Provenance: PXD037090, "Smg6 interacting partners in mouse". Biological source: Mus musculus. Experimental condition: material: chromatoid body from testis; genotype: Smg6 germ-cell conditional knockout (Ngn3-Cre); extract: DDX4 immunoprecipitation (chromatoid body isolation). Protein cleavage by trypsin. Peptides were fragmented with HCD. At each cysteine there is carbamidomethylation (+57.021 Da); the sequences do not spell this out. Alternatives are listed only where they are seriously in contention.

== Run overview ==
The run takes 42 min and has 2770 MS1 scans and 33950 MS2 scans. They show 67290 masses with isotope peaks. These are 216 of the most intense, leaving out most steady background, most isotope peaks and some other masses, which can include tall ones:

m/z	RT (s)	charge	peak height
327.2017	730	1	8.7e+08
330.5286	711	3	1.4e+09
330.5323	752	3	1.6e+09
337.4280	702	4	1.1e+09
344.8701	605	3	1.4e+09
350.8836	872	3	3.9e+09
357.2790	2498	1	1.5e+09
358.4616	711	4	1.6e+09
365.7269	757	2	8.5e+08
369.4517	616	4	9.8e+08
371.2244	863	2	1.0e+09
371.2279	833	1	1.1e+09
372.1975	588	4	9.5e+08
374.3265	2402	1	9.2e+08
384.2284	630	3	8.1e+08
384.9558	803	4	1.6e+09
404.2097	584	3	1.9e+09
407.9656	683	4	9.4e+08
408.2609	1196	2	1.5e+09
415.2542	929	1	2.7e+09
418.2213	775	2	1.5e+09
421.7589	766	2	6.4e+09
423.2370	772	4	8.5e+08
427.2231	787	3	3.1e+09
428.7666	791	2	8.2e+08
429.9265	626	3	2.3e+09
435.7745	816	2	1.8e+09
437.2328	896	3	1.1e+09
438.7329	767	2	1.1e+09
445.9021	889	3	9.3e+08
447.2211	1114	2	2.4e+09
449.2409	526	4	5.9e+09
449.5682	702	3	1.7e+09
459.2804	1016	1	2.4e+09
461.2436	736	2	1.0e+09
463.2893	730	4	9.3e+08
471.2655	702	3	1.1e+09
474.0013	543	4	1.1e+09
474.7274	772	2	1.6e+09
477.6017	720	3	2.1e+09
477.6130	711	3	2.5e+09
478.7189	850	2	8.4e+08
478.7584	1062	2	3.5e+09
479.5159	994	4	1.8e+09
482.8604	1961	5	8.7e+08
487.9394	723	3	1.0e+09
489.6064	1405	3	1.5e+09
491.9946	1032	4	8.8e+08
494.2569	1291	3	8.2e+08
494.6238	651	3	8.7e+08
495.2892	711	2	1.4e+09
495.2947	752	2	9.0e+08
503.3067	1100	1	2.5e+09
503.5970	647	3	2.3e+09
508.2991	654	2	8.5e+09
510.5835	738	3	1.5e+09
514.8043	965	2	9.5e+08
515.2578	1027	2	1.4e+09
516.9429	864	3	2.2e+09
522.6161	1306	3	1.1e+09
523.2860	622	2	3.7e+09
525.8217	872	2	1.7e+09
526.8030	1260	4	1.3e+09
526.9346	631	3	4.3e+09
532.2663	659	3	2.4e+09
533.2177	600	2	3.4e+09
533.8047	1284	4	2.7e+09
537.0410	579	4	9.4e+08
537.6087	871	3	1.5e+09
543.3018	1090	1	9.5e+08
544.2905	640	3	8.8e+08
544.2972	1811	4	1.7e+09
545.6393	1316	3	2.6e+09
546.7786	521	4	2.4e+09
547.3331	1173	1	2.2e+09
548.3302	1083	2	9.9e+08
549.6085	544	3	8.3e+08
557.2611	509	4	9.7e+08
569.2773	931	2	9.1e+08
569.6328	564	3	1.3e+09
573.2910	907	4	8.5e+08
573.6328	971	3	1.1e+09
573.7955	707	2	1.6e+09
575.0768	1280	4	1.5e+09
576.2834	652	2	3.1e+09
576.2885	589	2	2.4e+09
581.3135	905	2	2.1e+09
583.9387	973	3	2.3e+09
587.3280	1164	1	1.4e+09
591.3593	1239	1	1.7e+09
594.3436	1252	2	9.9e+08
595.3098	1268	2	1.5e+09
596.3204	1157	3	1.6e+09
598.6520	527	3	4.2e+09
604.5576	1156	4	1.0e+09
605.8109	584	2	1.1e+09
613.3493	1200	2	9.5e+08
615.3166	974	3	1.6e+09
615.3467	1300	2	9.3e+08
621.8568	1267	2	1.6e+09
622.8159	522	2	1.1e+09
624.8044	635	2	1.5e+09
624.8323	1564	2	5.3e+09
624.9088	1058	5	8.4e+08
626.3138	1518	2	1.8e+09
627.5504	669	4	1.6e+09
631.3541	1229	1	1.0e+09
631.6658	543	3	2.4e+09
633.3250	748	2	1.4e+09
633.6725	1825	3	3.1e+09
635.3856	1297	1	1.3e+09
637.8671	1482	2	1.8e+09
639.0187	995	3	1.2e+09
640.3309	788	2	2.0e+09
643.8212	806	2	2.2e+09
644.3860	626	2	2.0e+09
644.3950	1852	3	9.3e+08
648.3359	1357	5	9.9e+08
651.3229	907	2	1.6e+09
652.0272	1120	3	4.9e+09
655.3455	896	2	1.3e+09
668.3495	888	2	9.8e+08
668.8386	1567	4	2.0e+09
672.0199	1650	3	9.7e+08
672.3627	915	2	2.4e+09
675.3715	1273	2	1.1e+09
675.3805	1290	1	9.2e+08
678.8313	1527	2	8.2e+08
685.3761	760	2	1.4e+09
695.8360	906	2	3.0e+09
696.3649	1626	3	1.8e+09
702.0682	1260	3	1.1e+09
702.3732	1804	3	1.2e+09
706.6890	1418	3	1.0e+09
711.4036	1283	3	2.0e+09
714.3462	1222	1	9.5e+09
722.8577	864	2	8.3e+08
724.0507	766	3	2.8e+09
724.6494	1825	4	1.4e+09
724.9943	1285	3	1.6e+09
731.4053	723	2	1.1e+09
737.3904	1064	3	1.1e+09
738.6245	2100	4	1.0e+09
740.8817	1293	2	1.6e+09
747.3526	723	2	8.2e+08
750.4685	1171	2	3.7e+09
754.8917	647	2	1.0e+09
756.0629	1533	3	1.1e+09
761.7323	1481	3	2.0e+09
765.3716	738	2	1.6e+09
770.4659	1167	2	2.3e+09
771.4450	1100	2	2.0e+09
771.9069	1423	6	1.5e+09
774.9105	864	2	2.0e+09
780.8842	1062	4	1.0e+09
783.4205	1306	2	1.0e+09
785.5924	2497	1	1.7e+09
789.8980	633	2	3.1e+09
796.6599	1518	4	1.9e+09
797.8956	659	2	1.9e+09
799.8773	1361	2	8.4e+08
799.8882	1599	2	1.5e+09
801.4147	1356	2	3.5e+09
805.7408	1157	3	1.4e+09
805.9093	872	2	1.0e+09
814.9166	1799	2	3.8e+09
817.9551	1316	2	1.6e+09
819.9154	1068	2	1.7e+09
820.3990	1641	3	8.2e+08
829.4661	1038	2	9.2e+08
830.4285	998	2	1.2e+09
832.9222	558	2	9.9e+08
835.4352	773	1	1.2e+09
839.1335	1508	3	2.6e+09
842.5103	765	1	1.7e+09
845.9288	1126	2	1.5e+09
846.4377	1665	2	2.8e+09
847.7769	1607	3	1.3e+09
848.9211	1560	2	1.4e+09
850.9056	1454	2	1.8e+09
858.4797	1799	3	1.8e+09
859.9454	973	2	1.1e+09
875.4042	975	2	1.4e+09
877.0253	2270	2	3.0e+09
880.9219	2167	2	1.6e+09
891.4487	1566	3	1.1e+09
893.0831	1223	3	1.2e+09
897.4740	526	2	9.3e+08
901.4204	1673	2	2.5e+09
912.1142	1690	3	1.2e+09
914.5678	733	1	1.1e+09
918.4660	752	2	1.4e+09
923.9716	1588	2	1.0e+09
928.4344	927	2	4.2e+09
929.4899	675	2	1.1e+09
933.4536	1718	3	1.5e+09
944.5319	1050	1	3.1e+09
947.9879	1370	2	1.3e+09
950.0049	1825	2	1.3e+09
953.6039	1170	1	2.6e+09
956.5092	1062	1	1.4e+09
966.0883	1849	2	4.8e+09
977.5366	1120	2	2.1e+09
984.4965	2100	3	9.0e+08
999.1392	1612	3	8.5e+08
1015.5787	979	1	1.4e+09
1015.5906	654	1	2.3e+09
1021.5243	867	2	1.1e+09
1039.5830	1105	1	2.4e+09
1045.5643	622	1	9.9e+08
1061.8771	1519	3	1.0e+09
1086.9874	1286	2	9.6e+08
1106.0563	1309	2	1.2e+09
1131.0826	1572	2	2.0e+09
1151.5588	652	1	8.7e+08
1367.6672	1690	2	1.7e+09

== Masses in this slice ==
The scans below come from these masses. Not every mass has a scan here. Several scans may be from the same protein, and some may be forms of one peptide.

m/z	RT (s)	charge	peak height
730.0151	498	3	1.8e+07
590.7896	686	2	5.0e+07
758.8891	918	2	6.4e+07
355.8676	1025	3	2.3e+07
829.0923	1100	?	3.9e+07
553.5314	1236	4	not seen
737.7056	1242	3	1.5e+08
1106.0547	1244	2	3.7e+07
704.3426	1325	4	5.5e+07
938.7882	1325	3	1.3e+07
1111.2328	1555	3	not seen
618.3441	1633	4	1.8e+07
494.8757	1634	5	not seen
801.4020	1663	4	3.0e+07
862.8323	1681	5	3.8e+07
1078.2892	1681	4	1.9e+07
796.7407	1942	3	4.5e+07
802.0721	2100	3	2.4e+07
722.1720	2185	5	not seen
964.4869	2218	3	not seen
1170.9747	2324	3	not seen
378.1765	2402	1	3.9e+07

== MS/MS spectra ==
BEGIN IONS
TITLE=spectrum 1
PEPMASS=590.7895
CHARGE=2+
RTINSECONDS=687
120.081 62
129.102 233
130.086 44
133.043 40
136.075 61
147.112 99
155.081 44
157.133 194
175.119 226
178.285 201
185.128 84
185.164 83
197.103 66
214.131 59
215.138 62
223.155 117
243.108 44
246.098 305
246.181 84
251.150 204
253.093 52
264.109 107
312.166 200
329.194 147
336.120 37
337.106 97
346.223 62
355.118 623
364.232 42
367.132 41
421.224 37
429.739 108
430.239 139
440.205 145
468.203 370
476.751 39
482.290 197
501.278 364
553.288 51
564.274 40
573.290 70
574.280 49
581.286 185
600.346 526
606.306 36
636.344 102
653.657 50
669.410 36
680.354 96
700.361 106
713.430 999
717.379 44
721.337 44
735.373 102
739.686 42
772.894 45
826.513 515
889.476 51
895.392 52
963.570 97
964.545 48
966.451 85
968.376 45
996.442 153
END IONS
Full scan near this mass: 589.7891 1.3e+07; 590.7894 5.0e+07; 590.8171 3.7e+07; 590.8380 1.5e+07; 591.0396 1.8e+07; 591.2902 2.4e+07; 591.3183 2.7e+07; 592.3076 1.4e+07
Best match: ALTCCTVEVK (90%)
Marked peaks: 129.10 y1-H2O; 130.09 y1-NH3; 133.04 immonium C(cam); 147.11 y1; 157.13 a2; 185.13 b2; 246.18 y2; 735.37 y6; 895.39 y7; 996.44 y8
Another precursor seems to contribute: GCHLLVATPGR (2+), giving 175.12 y1; 329.19 y3; 355.12 b3; 430.24 y4; 468.20 b4; 501.28 y5; 581.29 b5; 600.35 y6; 680.35 b6; 713.43 y7; 826.51 y8; 963.57 y9

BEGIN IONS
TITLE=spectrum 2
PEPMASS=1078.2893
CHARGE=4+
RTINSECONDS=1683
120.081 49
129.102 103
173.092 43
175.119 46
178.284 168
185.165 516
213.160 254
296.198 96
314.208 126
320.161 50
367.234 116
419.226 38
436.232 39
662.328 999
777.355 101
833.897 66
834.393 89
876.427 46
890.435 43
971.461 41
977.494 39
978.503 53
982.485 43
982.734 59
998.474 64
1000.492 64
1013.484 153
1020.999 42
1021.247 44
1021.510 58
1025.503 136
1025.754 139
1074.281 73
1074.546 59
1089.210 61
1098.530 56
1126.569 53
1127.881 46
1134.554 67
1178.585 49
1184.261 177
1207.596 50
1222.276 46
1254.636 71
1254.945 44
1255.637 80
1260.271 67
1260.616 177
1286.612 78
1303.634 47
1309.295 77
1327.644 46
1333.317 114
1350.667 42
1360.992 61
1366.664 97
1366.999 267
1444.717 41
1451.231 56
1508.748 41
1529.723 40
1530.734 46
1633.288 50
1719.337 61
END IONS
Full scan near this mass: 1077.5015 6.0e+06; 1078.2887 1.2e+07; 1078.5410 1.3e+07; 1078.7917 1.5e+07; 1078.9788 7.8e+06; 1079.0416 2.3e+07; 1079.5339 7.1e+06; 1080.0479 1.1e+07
Best match: VITAFNDGLNHLDSLKGTFASLSELHCDKLHVDPENFR (99%)
Marked peaks: 120.08 immonium F; 173.09 internal-TA; 175.12 y1; 185.17 a2; 213.16 b2; 296.20 b3-H2O; 314.21 b3; 320.16 internal-TAF; 367.23 b4-H2O; 436.23 y3; 662.33 y5; 777.36 y6; 833.90 y13++; 834.39 y13++ isotope; 876.43 y7; 890.44 y14++; 998.47 y16++; 1013.48 y8; 1089.21 y28+++; 1098.53 y18++; 1126.57 y9; 1207.60 y20++; 1222.28 y32+++; 1260.27 y33+++; 1260.62 y33+++ isotope; 1286.61 y22++; 1309.30 y34+++; 1350.67 y23++; 1366.66 y36+++; 1367.00 y36+++ isotope; 1529.72 y12; 1530.73 y12 isotope

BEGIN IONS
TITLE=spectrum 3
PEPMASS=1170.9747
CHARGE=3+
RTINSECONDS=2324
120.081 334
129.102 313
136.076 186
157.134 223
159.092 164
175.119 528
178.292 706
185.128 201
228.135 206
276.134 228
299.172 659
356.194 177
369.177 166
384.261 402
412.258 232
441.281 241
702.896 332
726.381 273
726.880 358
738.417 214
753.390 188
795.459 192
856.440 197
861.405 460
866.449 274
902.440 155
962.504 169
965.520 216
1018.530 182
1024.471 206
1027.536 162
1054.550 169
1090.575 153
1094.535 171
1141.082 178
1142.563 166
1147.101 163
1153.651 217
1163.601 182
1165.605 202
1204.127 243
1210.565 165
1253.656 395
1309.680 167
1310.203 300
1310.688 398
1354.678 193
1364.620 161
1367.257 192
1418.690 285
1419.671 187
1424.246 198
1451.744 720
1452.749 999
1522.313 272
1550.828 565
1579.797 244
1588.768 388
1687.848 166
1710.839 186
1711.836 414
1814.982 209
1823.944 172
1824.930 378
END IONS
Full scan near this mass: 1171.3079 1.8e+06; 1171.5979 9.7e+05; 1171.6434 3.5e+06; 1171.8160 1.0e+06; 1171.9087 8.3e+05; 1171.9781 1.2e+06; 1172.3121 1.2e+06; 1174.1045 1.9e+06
Best match: ALGGIGPVDLLVNNAALVIMQPFLEVTKEAFDR (90%)
Marked peaks: 120.08 immonium F; 157.13 a2; 175.12 y1; 185.13 b2; 228.14 internal-LGG; 299.17 b4; 369.18 internal-GPVD; 384.26 a5; 412.26 b5; 726.38 y12++; 726.88 y12++ isotope; 866.45 y7; 965.52 y8; 1018.53 y17++; 1094.54 y9; 1309.68 y23++; 1354.68 y11; 1451.74 y12; 1452.75 y12 isotope; 1579.80 y13; 1710.84 y14; 1823.94 y15

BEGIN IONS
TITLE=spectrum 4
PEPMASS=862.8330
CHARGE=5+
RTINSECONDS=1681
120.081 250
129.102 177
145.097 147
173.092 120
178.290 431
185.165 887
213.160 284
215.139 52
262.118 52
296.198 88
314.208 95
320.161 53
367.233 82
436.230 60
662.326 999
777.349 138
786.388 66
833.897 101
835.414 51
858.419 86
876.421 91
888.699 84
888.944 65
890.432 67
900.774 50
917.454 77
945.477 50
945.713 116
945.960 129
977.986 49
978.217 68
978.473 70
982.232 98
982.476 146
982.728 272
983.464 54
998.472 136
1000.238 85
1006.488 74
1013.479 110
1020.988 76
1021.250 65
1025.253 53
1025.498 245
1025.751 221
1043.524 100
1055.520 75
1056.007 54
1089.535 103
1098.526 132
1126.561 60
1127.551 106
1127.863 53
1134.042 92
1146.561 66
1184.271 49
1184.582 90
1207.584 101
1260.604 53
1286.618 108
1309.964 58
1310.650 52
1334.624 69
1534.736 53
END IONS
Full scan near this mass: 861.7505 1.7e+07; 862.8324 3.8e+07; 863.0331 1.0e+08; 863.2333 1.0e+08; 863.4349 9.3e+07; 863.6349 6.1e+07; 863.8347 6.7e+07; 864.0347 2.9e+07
The same neutral mass as scan 2, in a different charge state and at about the same time. The peaks in common include scan 2's y8, y9, y13++, y14++, y16++, y18++, y20++ and y22++.
Best match: VITAFNDGLNHLDSLKGTFASLSELHCDKLHVDPENFR (90%)
Marked peaks: 120.08 immonium F; 145.10 internal-TA-CO; 173.09 internal-TA; 185.17 a2; 213.16 b2; 215.14 internal-IT; 262.12 internal-FN; 296.20 b3-H2O; 314.21 b3; 320.16 internal-TAF; 367.23 b4-H2O; 436.23 y3; 662.33 y5; 777.35 y6; 833.90 y13++; 858.42 y7-H2O; 876.42 y7; 890.43 y14++; 900.77 y23+++; 998.47 y16++; 1013.48 y8; 1043.52 y27+++; 1089.54 y18-H2O++; 1098.53 y18++; 1126.56 y9; 1134.04 y19++; 1207.58 y20++; 1286.62 y22++

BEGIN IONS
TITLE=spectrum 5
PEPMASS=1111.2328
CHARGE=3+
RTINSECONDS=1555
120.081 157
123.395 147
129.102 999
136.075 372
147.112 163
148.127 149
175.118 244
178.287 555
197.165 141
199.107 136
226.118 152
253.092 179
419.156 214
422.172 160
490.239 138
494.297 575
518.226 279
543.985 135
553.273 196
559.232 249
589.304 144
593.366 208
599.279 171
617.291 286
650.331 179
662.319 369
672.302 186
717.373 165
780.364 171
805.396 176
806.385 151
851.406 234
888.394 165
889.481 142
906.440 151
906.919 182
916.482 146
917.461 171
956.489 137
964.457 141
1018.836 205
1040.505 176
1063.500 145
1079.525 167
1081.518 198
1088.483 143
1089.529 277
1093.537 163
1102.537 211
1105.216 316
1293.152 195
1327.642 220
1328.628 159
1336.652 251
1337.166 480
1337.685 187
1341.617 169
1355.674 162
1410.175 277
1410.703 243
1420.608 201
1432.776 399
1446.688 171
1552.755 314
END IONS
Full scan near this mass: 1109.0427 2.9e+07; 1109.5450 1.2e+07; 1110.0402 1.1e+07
Best match: KVITAFNDGLNHLDSLKGTFASLSELHCDK via the M+1 peak (75%) or KVITAFNDGLN[Deamidated]HLDSLKGTFASLSELHCDK (15%)
The extra dalton could be deamidation or an isotope peak.
Marked peaks (top candidate): 120.08 immonium F; 129.10 y1-H2O; 147.11 y1; 422.17 y3; 559.23 y4; 672.30 y5; 888.39 y7; 889.48 b8; 1079.53 y19++; 1088.48 y9; 1105.22 parent-NH3+++; 1327.64 y24-NH3++; 1446.69 y13-H2O

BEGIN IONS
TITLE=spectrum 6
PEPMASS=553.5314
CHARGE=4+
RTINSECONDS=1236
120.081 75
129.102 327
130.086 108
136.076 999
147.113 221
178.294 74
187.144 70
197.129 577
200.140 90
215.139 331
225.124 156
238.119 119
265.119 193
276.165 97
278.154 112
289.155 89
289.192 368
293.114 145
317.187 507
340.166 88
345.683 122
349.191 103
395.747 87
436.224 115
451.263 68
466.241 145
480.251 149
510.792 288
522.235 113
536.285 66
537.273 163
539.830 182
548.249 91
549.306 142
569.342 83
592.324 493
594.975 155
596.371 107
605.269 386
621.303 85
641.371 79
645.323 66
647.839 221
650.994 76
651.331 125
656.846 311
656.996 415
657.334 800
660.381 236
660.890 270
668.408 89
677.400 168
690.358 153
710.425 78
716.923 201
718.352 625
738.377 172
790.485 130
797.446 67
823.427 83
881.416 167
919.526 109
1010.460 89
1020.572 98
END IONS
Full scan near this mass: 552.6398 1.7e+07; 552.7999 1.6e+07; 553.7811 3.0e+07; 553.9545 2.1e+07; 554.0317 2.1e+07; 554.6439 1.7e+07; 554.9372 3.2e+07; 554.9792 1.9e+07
Best match: ELGEHGLYEYTELKTVAMK (99%)
Marked peaks: 129.10 y1-H2O; 130.09 y1-NH3; 136.08 immonium Y; 147.11 y1; 215.14 a2; 225.12 b2-H2O; 265.12 internal-YT; 278.15 y2; 293.11 internal-YE; 349.19 y3; 395.75 y7++; 451.26 y8-H2O++; 510.79 y9++; 548.25 b5-H2O; 549.31 y5; 592.32 y10++; 594.98 y15+++; 605.27 b6-H2O; 645.32 b17+++; 647.84 y11-H2O++; 656.85 y11++; 657.00 y17+++; 657.33 y17+++ isotope; 660.38 y6-NH3; 677.40 y6; 718.35 b7-H2O; 738.38 y12++; 790.49 y7; 823.43 y14++; 881.42 b8-H2O; 919.53 y8; 1010.46 b9-H2O; 1020.57 y9

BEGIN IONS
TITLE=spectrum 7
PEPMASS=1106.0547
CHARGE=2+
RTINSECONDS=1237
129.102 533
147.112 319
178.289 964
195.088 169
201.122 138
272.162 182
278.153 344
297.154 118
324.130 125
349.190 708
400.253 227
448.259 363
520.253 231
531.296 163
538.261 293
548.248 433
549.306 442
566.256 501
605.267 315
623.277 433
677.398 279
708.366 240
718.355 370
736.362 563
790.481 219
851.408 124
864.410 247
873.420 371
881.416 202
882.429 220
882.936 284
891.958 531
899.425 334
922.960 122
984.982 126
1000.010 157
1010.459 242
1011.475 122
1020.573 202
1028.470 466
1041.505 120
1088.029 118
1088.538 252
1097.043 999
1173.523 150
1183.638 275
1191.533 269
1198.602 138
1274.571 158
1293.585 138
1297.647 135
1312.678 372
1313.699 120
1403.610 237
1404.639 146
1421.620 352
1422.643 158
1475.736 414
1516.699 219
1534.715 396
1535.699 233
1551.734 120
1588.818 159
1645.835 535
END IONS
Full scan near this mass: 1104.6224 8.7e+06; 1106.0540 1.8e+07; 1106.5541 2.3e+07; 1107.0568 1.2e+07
The same neutral mass as scan 6, at another charge and at about the same time. Shared peaks include that scan's y1, y2, y3, y5, y6, y7 and y9.
Best match: ELGEHGLYEYTELKTVAMK (99%)
Marked peaks: 129.10 y1-H2O; 147.11 y1; 195.09 internal-HG; 201.12 internal-TV; 272.16 a3; 278.15 y2; 324.13 internal-GEH; 349.19 y3; 400.25 internal-KTVA; 448.26 y4; 531.30 y5-H2O; 538.26 a5; 548.25 b5-H2O; 549.31 y5; 566.26 b5; 605.27 b6-H2O; 623.28 b6; 677.40 y6; 708.37 a7; 718.36 b7-H2O; 736.36 b7; 790.48 y7; 873.42 b15-H2O++; 881.42 b8-H2O; 882.43 b15++; 882.94 b15++ isotope; 891.96 y15++; 899.43 b8; 922.96 b16-H2O++; 984.98 y17++; 1010.46 b9-H2O; 1020.57 y9; 1028.47 b9; 1097.04 parent-H2O++; 1173.52 b10-H2O; 1183.64 y10; 1191.53 b10; 1274.57 b11-H2O; 1312.68 y11; 1403.61 b12-H2O; 1421.62 b12; 1475.74 y12; 1516.70 b13-H2O; 1534.72 b13; 1588.82 y13; 1645.84 y14

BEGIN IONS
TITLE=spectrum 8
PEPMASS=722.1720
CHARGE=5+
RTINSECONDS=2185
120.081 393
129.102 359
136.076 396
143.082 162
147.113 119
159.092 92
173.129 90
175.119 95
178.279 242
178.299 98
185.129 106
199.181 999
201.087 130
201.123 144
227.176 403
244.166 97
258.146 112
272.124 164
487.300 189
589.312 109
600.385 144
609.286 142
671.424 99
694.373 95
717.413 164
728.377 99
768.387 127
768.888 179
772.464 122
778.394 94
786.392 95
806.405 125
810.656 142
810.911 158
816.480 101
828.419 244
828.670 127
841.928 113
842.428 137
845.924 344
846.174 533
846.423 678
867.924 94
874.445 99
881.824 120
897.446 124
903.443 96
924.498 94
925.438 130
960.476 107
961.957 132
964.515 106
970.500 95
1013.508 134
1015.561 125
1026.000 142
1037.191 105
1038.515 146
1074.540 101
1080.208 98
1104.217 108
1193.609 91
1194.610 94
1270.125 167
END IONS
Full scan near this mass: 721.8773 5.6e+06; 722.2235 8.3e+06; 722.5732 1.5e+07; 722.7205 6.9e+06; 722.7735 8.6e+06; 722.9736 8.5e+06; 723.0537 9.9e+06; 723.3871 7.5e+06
Best match: LLAAEAEELKPLFMKEVGCHFDDFVTNLIEK (90%)
Marked peaks: 120.08 immonium F; 129.10 y1-H2O; 147.11 y1; 199.18 a2; 227.18 b2; 258.15 y2-H2O; 272.12 internal-AAE; 717.41 y6; 816.48 y7; 897.45 y15++; 961.96 y16++; 970.50 y24+++; 1013.51 y25+++; 1026.00 y17++; 1037.19 y26+++; 1080.21 y27+++; 1193.61 y10; 1194.61 y10 isotope; 1270.13 y21++

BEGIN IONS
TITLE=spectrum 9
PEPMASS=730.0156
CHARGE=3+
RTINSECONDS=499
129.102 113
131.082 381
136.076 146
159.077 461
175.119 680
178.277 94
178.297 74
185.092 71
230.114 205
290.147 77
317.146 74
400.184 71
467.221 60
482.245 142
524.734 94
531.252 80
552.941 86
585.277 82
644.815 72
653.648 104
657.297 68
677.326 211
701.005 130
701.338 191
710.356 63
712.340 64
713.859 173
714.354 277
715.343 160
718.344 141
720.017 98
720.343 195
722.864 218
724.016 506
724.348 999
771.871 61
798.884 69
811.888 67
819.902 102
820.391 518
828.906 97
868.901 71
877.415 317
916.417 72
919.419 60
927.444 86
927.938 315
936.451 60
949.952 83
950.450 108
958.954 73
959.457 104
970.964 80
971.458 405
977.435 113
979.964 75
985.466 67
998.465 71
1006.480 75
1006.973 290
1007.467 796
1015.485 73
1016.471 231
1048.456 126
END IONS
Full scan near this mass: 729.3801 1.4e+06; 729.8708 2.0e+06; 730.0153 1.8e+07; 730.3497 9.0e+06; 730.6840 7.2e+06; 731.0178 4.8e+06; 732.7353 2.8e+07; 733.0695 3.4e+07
Best match: SAASTNPDRVQGAGGQNMRDR (99%)
Marked peaks: 131.08 a2; 159.08 b2; 175.12 y1; 230.11 b3; 290.15 y2; 317.15 b4; 400.18 b5-H2O; 467.22 y8++; 531.25 y10++; 644.82 y12++; 653.65 y18+++; 677.33 y19+++; 701.01 y20+++; 701.34 y20+++ isotope; 713.86 y13-H2O++; 714.35 y13-NH3++; 722.86 y13++; 724.02 parent-H2O+++; 724.35 parent-H2O+++ isotope; 771.87 y14-NH3++; 819.90 y15-H2O++; 820.39 y15-NH3++; 828.91 y15++; 877.42 y16-NH3++; 916.42 y8-NH3; 927.44 y17-H2O++; 927.94 y17-NH3++; 936.45 y17++; 949.95 b19++; 950.45 b19++ isotope; 970.96 y18-H2O++; 971.46 y18-NH3++; 979.96 y18++; 998.47 b20-H2O++; 1006.48 y19-H2O++; 1006.97 y19-NH3++; 1007.47 b20++; 1015.49 y19++

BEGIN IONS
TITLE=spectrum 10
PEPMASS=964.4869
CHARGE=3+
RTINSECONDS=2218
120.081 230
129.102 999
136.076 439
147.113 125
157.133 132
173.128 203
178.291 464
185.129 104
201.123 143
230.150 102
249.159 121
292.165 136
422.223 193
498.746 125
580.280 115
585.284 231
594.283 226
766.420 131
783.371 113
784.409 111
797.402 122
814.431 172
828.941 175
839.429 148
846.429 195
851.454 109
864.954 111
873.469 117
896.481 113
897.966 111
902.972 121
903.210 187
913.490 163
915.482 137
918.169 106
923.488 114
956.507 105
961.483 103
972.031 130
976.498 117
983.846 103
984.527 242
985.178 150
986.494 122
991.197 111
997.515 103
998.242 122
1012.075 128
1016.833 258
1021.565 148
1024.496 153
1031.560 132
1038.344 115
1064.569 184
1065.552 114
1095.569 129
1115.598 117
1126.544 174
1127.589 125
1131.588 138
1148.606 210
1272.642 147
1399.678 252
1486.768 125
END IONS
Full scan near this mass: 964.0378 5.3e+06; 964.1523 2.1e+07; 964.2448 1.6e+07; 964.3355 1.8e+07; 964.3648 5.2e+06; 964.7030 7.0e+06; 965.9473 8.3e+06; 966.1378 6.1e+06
Best match: unknown

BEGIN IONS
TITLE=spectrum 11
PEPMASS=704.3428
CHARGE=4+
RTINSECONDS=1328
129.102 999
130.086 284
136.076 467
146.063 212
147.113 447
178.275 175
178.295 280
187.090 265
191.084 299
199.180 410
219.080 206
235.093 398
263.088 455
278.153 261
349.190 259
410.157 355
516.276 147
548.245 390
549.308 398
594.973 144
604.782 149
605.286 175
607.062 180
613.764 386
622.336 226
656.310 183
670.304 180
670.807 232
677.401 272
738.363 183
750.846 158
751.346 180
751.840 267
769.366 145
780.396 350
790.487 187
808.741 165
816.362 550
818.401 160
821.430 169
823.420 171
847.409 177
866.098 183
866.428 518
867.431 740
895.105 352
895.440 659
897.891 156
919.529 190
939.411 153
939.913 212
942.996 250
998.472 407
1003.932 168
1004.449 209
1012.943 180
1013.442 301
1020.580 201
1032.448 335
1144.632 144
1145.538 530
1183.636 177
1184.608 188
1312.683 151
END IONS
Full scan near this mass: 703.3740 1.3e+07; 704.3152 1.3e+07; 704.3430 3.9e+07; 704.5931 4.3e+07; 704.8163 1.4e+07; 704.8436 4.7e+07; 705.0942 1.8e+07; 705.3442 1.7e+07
Compared with scan 6, this peptide measures about 603.25 Da heavier. Recurring here: that scan's y3, y5, y6, y7, y8, y9, y14++ and y15+++.
Best match: MSGN[Deamidated]GRELGEHGLYEYTELKTVAMK (90%)
Marked peaks: 129.10 y1-H2O; 130.09 y1-NH3; 136.08 immonium Y; 147.11 y1; 191.08 a2; 219.08 b2; 278.15 y2; 349.19 y3; 549.31 y5; 594.97 y15+++; 613.76 b12++; 670.30 b13++; 670.81 b13++ isotope; 677.40 y6; 751.84 b14++; 790.49 y7; 808.74 y21+++; 816.36 b15++; 823.42 y14++; 866.10 y23+++; 866.43 y23+++ isotope; 895.11 y24+++; 895.44 y24+++ isotope; 897.89 b16++; 919.53 y8; 939.41 b17-H2O++; 939.91 b17-NH3++; 1003.93 b18-H2O++; 1004.45 a10; 1012.94 b18++; 1013.44 b18++ isotope; 1020.58 y9; 1032.45 b10; 1183.64 y10; 1312.68 y11

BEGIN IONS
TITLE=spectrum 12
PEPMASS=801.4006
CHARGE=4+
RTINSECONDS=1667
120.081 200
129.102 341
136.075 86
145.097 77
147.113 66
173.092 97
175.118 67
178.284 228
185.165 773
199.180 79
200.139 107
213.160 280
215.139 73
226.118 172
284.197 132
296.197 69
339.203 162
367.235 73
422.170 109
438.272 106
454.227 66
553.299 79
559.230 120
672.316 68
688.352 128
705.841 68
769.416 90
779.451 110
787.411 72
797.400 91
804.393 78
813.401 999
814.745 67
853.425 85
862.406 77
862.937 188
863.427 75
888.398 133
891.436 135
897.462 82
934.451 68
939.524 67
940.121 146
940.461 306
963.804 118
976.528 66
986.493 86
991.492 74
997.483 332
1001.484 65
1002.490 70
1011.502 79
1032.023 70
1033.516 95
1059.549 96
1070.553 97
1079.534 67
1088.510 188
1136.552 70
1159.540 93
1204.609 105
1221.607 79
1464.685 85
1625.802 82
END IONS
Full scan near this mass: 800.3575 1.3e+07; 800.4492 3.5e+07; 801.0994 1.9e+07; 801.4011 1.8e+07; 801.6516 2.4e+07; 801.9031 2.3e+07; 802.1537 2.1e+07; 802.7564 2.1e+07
Relative to scan 2, this peptide measures about 1107.55 Da lighter. The peaks in common include scan 2's b2. Shifted by that mass, divided by the ion's charge: that scan's y12 to 422.17 (y3 here), y34+++ to 940.12 (y25+++ here), y36+++ to 997.48 (y27+++ here).
Best match: VITAFNDGLNHLDSLKGTFASLSELHCDK (99%)
Marked peaks: 120.08 immonium F; 129.10 y1-H2O; 145.10 internal-TA-CO; 147.11 y1; 173.09 internal-TA; 185.17 a2; 213.16 b2; 215.14 internal-IT; 296.20 b3-H2O; 367.24 b4-H2O; 422.17 y3; 559.23 y4; 672.32 y5; 797.40 b15-NH3++; 814.75 y22+++; 853.43 y15++; 888.40 y7; 940.12 y25+++; 940.46 y25+++ isotope; 963.80 y26+++; 997.48 y27+++; 1001.48 y8; 1002.49 y18-NH3++; 1079.53 y19++; 1088.51 y9; 1136.55 y20++; 1159.54 y10; 1221.61 y22++; 1464.69 y13

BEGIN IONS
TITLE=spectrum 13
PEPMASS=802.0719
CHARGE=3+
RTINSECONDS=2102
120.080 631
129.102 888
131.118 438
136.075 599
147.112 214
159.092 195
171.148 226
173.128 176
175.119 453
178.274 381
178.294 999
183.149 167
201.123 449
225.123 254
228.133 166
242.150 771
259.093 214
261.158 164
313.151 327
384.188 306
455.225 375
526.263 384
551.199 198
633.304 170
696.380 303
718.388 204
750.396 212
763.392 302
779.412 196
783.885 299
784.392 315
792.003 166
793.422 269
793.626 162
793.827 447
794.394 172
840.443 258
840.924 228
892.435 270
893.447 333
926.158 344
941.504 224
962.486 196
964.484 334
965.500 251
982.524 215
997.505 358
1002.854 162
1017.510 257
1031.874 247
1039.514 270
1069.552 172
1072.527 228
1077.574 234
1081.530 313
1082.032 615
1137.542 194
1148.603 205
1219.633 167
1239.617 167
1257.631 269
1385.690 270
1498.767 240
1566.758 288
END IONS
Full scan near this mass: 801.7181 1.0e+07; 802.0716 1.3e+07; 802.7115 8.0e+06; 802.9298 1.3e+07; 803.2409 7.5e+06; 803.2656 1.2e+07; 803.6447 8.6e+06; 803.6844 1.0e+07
Best match: LQEYEEIIQSTEEFEKFLK via the M+1 peak (90%)
Marked peaks: 120.08 immonium F; 129.10 y1-H2O; 136.08 immonium Y; 147.11 y1; 225.12 b2-NH3; 242.15 b2; 551.20 internal-EYEE; 1069.55 y8; 1081.53 y17++; 1082.03 y17++ isotope; 1239.62 y10-H2O; 1257.63 y10; 1385.69 y11; 1498.77 y12

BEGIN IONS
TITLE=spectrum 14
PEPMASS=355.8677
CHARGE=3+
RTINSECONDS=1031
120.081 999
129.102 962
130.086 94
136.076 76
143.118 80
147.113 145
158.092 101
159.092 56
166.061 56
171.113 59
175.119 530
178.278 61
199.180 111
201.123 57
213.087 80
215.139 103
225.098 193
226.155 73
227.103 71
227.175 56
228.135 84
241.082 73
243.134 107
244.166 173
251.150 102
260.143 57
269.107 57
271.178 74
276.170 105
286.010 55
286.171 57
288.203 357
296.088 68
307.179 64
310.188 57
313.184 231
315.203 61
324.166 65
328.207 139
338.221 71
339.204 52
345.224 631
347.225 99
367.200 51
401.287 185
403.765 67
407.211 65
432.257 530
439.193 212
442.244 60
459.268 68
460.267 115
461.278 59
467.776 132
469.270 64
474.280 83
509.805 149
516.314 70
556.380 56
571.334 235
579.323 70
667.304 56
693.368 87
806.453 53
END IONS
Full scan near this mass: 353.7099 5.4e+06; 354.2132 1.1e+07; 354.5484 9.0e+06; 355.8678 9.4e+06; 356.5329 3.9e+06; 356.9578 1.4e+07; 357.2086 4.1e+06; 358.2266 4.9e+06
Best match: MKLNFSGLR (99%)
Marked peaks: 120.08 immonium F; 158.09 y1-NH3; 175.12 y1; 260.14 b2; 271.18 y2-NH3; 288.20 y2; 345.22 y3; 432.26 y4; 459.27 y8-NH3++; 467.78 y8++; 579.32 y5; 693.37 y6; 806.45 y7

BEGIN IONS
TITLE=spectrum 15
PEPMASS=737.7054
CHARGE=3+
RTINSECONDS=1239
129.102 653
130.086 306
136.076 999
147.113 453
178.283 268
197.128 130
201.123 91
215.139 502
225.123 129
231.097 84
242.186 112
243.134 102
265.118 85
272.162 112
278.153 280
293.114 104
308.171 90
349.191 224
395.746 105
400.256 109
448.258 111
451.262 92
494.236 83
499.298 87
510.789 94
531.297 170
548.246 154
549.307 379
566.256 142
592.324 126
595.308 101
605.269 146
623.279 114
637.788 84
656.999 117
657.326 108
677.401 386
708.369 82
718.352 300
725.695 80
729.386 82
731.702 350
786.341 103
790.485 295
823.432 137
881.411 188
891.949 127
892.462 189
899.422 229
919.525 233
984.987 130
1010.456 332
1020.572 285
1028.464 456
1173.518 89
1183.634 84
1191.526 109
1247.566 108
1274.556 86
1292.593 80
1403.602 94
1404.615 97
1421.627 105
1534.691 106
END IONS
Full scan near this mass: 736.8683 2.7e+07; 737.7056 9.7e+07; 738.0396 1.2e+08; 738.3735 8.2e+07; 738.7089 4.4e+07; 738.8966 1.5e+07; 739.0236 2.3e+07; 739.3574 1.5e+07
The same neutral mass as scan 7, in a different charge state and at about the same time. Shared peaks include scan 7's y4, y5, y6, y7, y9, y10, y15++ and y17++.
Best match: ELGEHGLYEYTELKTVAMK (99%)
Marked peaks: 129.10 y1-H2O; 130.09 y1-NH3; 136.08 immonium Y; 147.11 y1; 201.12 internal-TV; 215.14 a2; 225.12 b2-H2O; 231.10 internal-TE; 242.19 internal-LK; 243.13 b2; 265.12 internal-YT; 272.16 a3; 278.15 y2; 293.11 internal-YE; 308.17 internal-HGL; 349.19 y3; 395.75 y7++; 400.26 internal-KTVA; 448.26 y4; 451.26 y8-H2O++; 510.79 y9++; 531.30 y5-H2O; 548.25 b5-H2O; 549.31 y5; 566.26 b5; 592.32 y10++; 605.27 b6-H2O; 623.28 b6; 637.79 b11-H2O++; 657.00 y17+++; 677.40 y6; 718.35 b7-H2O; 731.70 parent-H2O+++; 790.49 y7; 823.43 y14++; 881.41 b8-H2O; 891.95 y15++; 899.42 b8; 919.53 y8; 984.99 y17++; 1010.46 b9-H2O; 1020.57 y9; 1028.46 b9; 1173.52 b10-H2O; 1183.63 y10; 1191.53 b10; 1274.56 b11-H2O; 1292.59 b11; 1403.60 b12-H2O; 1404.62 b12-H2O isotope; 1421.63 b12; 1534.69 b13

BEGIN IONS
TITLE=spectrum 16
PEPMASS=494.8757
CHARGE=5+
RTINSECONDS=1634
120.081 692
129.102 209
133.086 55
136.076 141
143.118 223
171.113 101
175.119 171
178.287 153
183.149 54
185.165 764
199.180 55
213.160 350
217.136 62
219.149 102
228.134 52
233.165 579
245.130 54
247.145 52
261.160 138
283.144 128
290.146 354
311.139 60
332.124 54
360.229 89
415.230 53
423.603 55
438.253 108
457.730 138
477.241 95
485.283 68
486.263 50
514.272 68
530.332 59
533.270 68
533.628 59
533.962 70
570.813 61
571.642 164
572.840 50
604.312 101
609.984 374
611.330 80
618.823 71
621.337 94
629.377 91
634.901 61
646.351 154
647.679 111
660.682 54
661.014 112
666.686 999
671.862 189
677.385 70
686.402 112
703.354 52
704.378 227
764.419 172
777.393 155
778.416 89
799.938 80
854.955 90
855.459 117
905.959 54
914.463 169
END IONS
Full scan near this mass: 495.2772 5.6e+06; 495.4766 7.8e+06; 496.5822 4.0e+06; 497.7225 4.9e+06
Best match: LVFLGLDNAGKTTLLHMLKDDR (99%)
Marked peaks: 120.08 immonium F; 143.12 internal-LG-CO; 171.11 internal-LG; 175.12 y1; 185.17 a2; 213.16 b2; 217.14 internal-ML-CO; 219.15 internal-VF-CO; 233.17 internal-FL-CO; 245.13 internal-ML; 247.15 internal-VF; 261.16 internal-FL; 290.15 y2; 360.23 b3; 457.73 y7++; 514.27 y8++; 530.33 b5; 533.27 y4; 533.63 y14+++; 533.96 y14+++ isotope; 570.81 y9++; 571.64 y15+++; 609.98 y16+++; 621.34 y10++; 646.35 y5; 647.68 y17+++; 666.69 y18+++; 671.86 y11++; 704.38 y19+++; 764.42 y13++; 777.39 y6; 799.94 y14++; 855.46 b8-NH3; 905.96 y16-NH3++

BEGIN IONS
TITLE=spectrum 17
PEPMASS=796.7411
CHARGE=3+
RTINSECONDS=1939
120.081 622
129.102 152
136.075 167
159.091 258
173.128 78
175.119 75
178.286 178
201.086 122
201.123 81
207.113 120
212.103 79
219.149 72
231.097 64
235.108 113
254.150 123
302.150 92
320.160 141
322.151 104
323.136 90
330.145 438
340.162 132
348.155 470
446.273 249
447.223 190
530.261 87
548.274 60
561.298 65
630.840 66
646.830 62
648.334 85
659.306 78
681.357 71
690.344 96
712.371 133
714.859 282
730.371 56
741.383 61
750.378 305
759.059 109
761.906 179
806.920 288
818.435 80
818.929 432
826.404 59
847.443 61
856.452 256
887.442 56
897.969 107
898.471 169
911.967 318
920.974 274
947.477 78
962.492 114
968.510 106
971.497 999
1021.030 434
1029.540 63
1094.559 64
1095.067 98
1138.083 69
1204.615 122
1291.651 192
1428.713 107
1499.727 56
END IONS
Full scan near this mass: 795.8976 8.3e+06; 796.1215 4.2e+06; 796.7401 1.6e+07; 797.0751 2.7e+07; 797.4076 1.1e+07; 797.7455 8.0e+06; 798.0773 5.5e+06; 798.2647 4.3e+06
Best match: [Acetyl]-ASFVTEVLAHSGSLEKEDLGTR (99%)
Marked peaks: 120.08 immonium F; 173.13 internal-VT-CO; 175.12 y1; 201.09 b2; 201.12 internal-VT; 207.11 internal-SF-CO; 231.10 internal-TE; 235.11 internal-SF; 320.16 a3; 330.15 b3-H2O; 348.16 b3; 446.27 y4; 447.22 b4; 530.26 b5-H2O; 548.27 b5; 561.30 y5; 659.31 b6-H2O; 690.34 y6; 712.37 b14-H2O++; 714.86 y13++; 750.38 y14++; 759.06 y21+++; 806.92 y15++; 818.44 y7; 847.44 y16-H2O++; 856.45 y16++; 911.97 y17-H2O++; 920.97 y17++; 947.48 y8; 962.49 y18-H2O++; 971.50 y18++; 1021.03 y19++; 1094.56 y20++; 1095.07 y20++ isotope; 1138.08 y21++; 1204.62 y11; 1291.65 y12; 1428.71 y13; 1499.73 y14

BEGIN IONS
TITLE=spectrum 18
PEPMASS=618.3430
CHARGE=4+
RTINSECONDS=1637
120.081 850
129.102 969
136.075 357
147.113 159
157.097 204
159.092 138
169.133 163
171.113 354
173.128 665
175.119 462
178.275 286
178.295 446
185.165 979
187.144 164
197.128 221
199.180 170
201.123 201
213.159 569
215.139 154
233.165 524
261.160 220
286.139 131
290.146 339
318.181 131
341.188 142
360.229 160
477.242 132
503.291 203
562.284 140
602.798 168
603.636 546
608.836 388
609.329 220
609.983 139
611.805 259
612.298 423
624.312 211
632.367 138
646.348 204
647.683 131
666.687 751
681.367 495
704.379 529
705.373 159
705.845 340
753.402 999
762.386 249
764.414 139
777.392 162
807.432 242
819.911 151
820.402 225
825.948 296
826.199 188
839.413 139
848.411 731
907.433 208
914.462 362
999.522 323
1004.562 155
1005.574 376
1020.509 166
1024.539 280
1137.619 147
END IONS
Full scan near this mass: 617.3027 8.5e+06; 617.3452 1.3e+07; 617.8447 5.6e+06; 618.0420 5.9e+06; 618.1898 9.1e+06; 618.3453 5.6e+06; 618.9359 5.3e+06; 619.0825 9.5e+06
Same neutral mass as scan 16, in a different charge state and at about the same time. Recurring here: scan 16's y2, y5, y6, y13++, y16+++, y17+++, y18+++ and y19+++.
Best match: LVFLGLDNAGKTTLLHMLKDDR (99%)
Marked peaks: 120.08 immonium F; 175.12 y1; 185.17 a2; 213.16 b2; 286.14 internal-GLD; 290.15 y2; 318.18 internal-FLG; 360.23 b3; 609.98 y16+++; 646.35 y5; 647.68 y17+++; 666.69 y18+++; 704.38 y19+++; 753.40 y20+++; 764.41 y13++; 777.39 y6; 999.52 y18++

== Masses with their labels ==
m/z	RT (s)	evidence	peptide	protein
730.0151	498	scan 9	SAASTNPDRVQGAGGQNMRDR	Gnl2
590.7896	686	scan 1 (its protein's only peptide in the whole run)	ALTCCTVEVK	Dnajb13 (rests on one peptide)
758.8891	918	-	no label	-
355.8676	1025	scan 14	MKLNFSGLR	Cbr2
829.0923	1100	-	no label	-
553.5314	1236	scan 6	ELGEHGLYEYTELKTVAMK	Aldh1a1
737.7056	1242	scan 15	ELGEHGLYEYTELKTVAMK	Aldh1a1
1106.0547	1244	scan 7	ELGEHGLYEYTELKTVAMK	Aldh1a1
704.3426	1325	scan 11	MSGN[Deamidated]GRELGEHGLYEYTELKTVAMK	Aldh1a1
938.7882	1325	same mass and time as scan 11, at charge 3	MSGN[Deamidated]GRELGEHGLYEYTELKTVAMK	Aldh1a1
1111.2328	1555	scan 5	KVITAFNDGLNHLDSLKGTFASLSELHCDK via the M+1 peak (uncertain)	Hbb-bs
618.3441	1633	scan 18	LVFLGLDNAGKTTLLHMLKDDR	Sar1b
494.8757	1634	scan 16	LVFLGLDNAGKTTLLHMLKDDR	Sar1b
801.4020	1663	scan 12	VITAFNDGLNHLDSLKGTFASLSELHCDK	Hbb-bs
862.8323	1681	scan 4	VITAFNDGLNHLDSLKGTFASLSELHCDKLHVDPENFR	Hbb-bs
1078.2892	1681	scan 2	VITAFNDGLNHLDSLKGTFASLSELHCDKLHVDPENFR	Hbb-bs
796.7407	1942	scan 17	[Acetyl]-ASFVTEVLAHSGSLEKEDLGTR	Zw10
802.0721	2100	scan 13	LQEYEEIIQSTEEFEKFLK via the M+1 peak	Zw10
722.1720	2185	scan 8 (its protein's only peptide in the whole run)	LLAAEAEELKPLFMKEVGCHFDDFVTNLIEK	Soat1 (rests on one peptide)
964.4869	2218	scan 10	no label	-
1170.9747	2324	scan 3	ALGGIGPVDLLVNNAALVIMQPFLEVTKEAFDR	Cbr2
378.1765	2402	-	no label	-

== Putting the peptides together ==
- Scans 2, 4, 5 and 12: 3 peptides of Beta-globin (Hbb-bs, A8DUK4). These scans cover residues 67-105 of its 147 residues.
- Scans 3 and 14: 2 peptides of Carbonyl reductase [NADPH] 2 (Cbr2, P08074). These scans cover residues 1-9 and 70-102 of its 244 residues.
- Scans 6, 7, 11 and 15: 2 peptides of Aldehyde dehydrogenase 1A1 (Aldh1a1, P24549). These scans cover residues 471-495 of its 501 residues.
- Scans 13 and 17: 2 peptides of Centromere/kinetochore protein zw10 homolog (Zw10, O54692). These scans cover residues 2-23 and 358-376 of its 779 residues.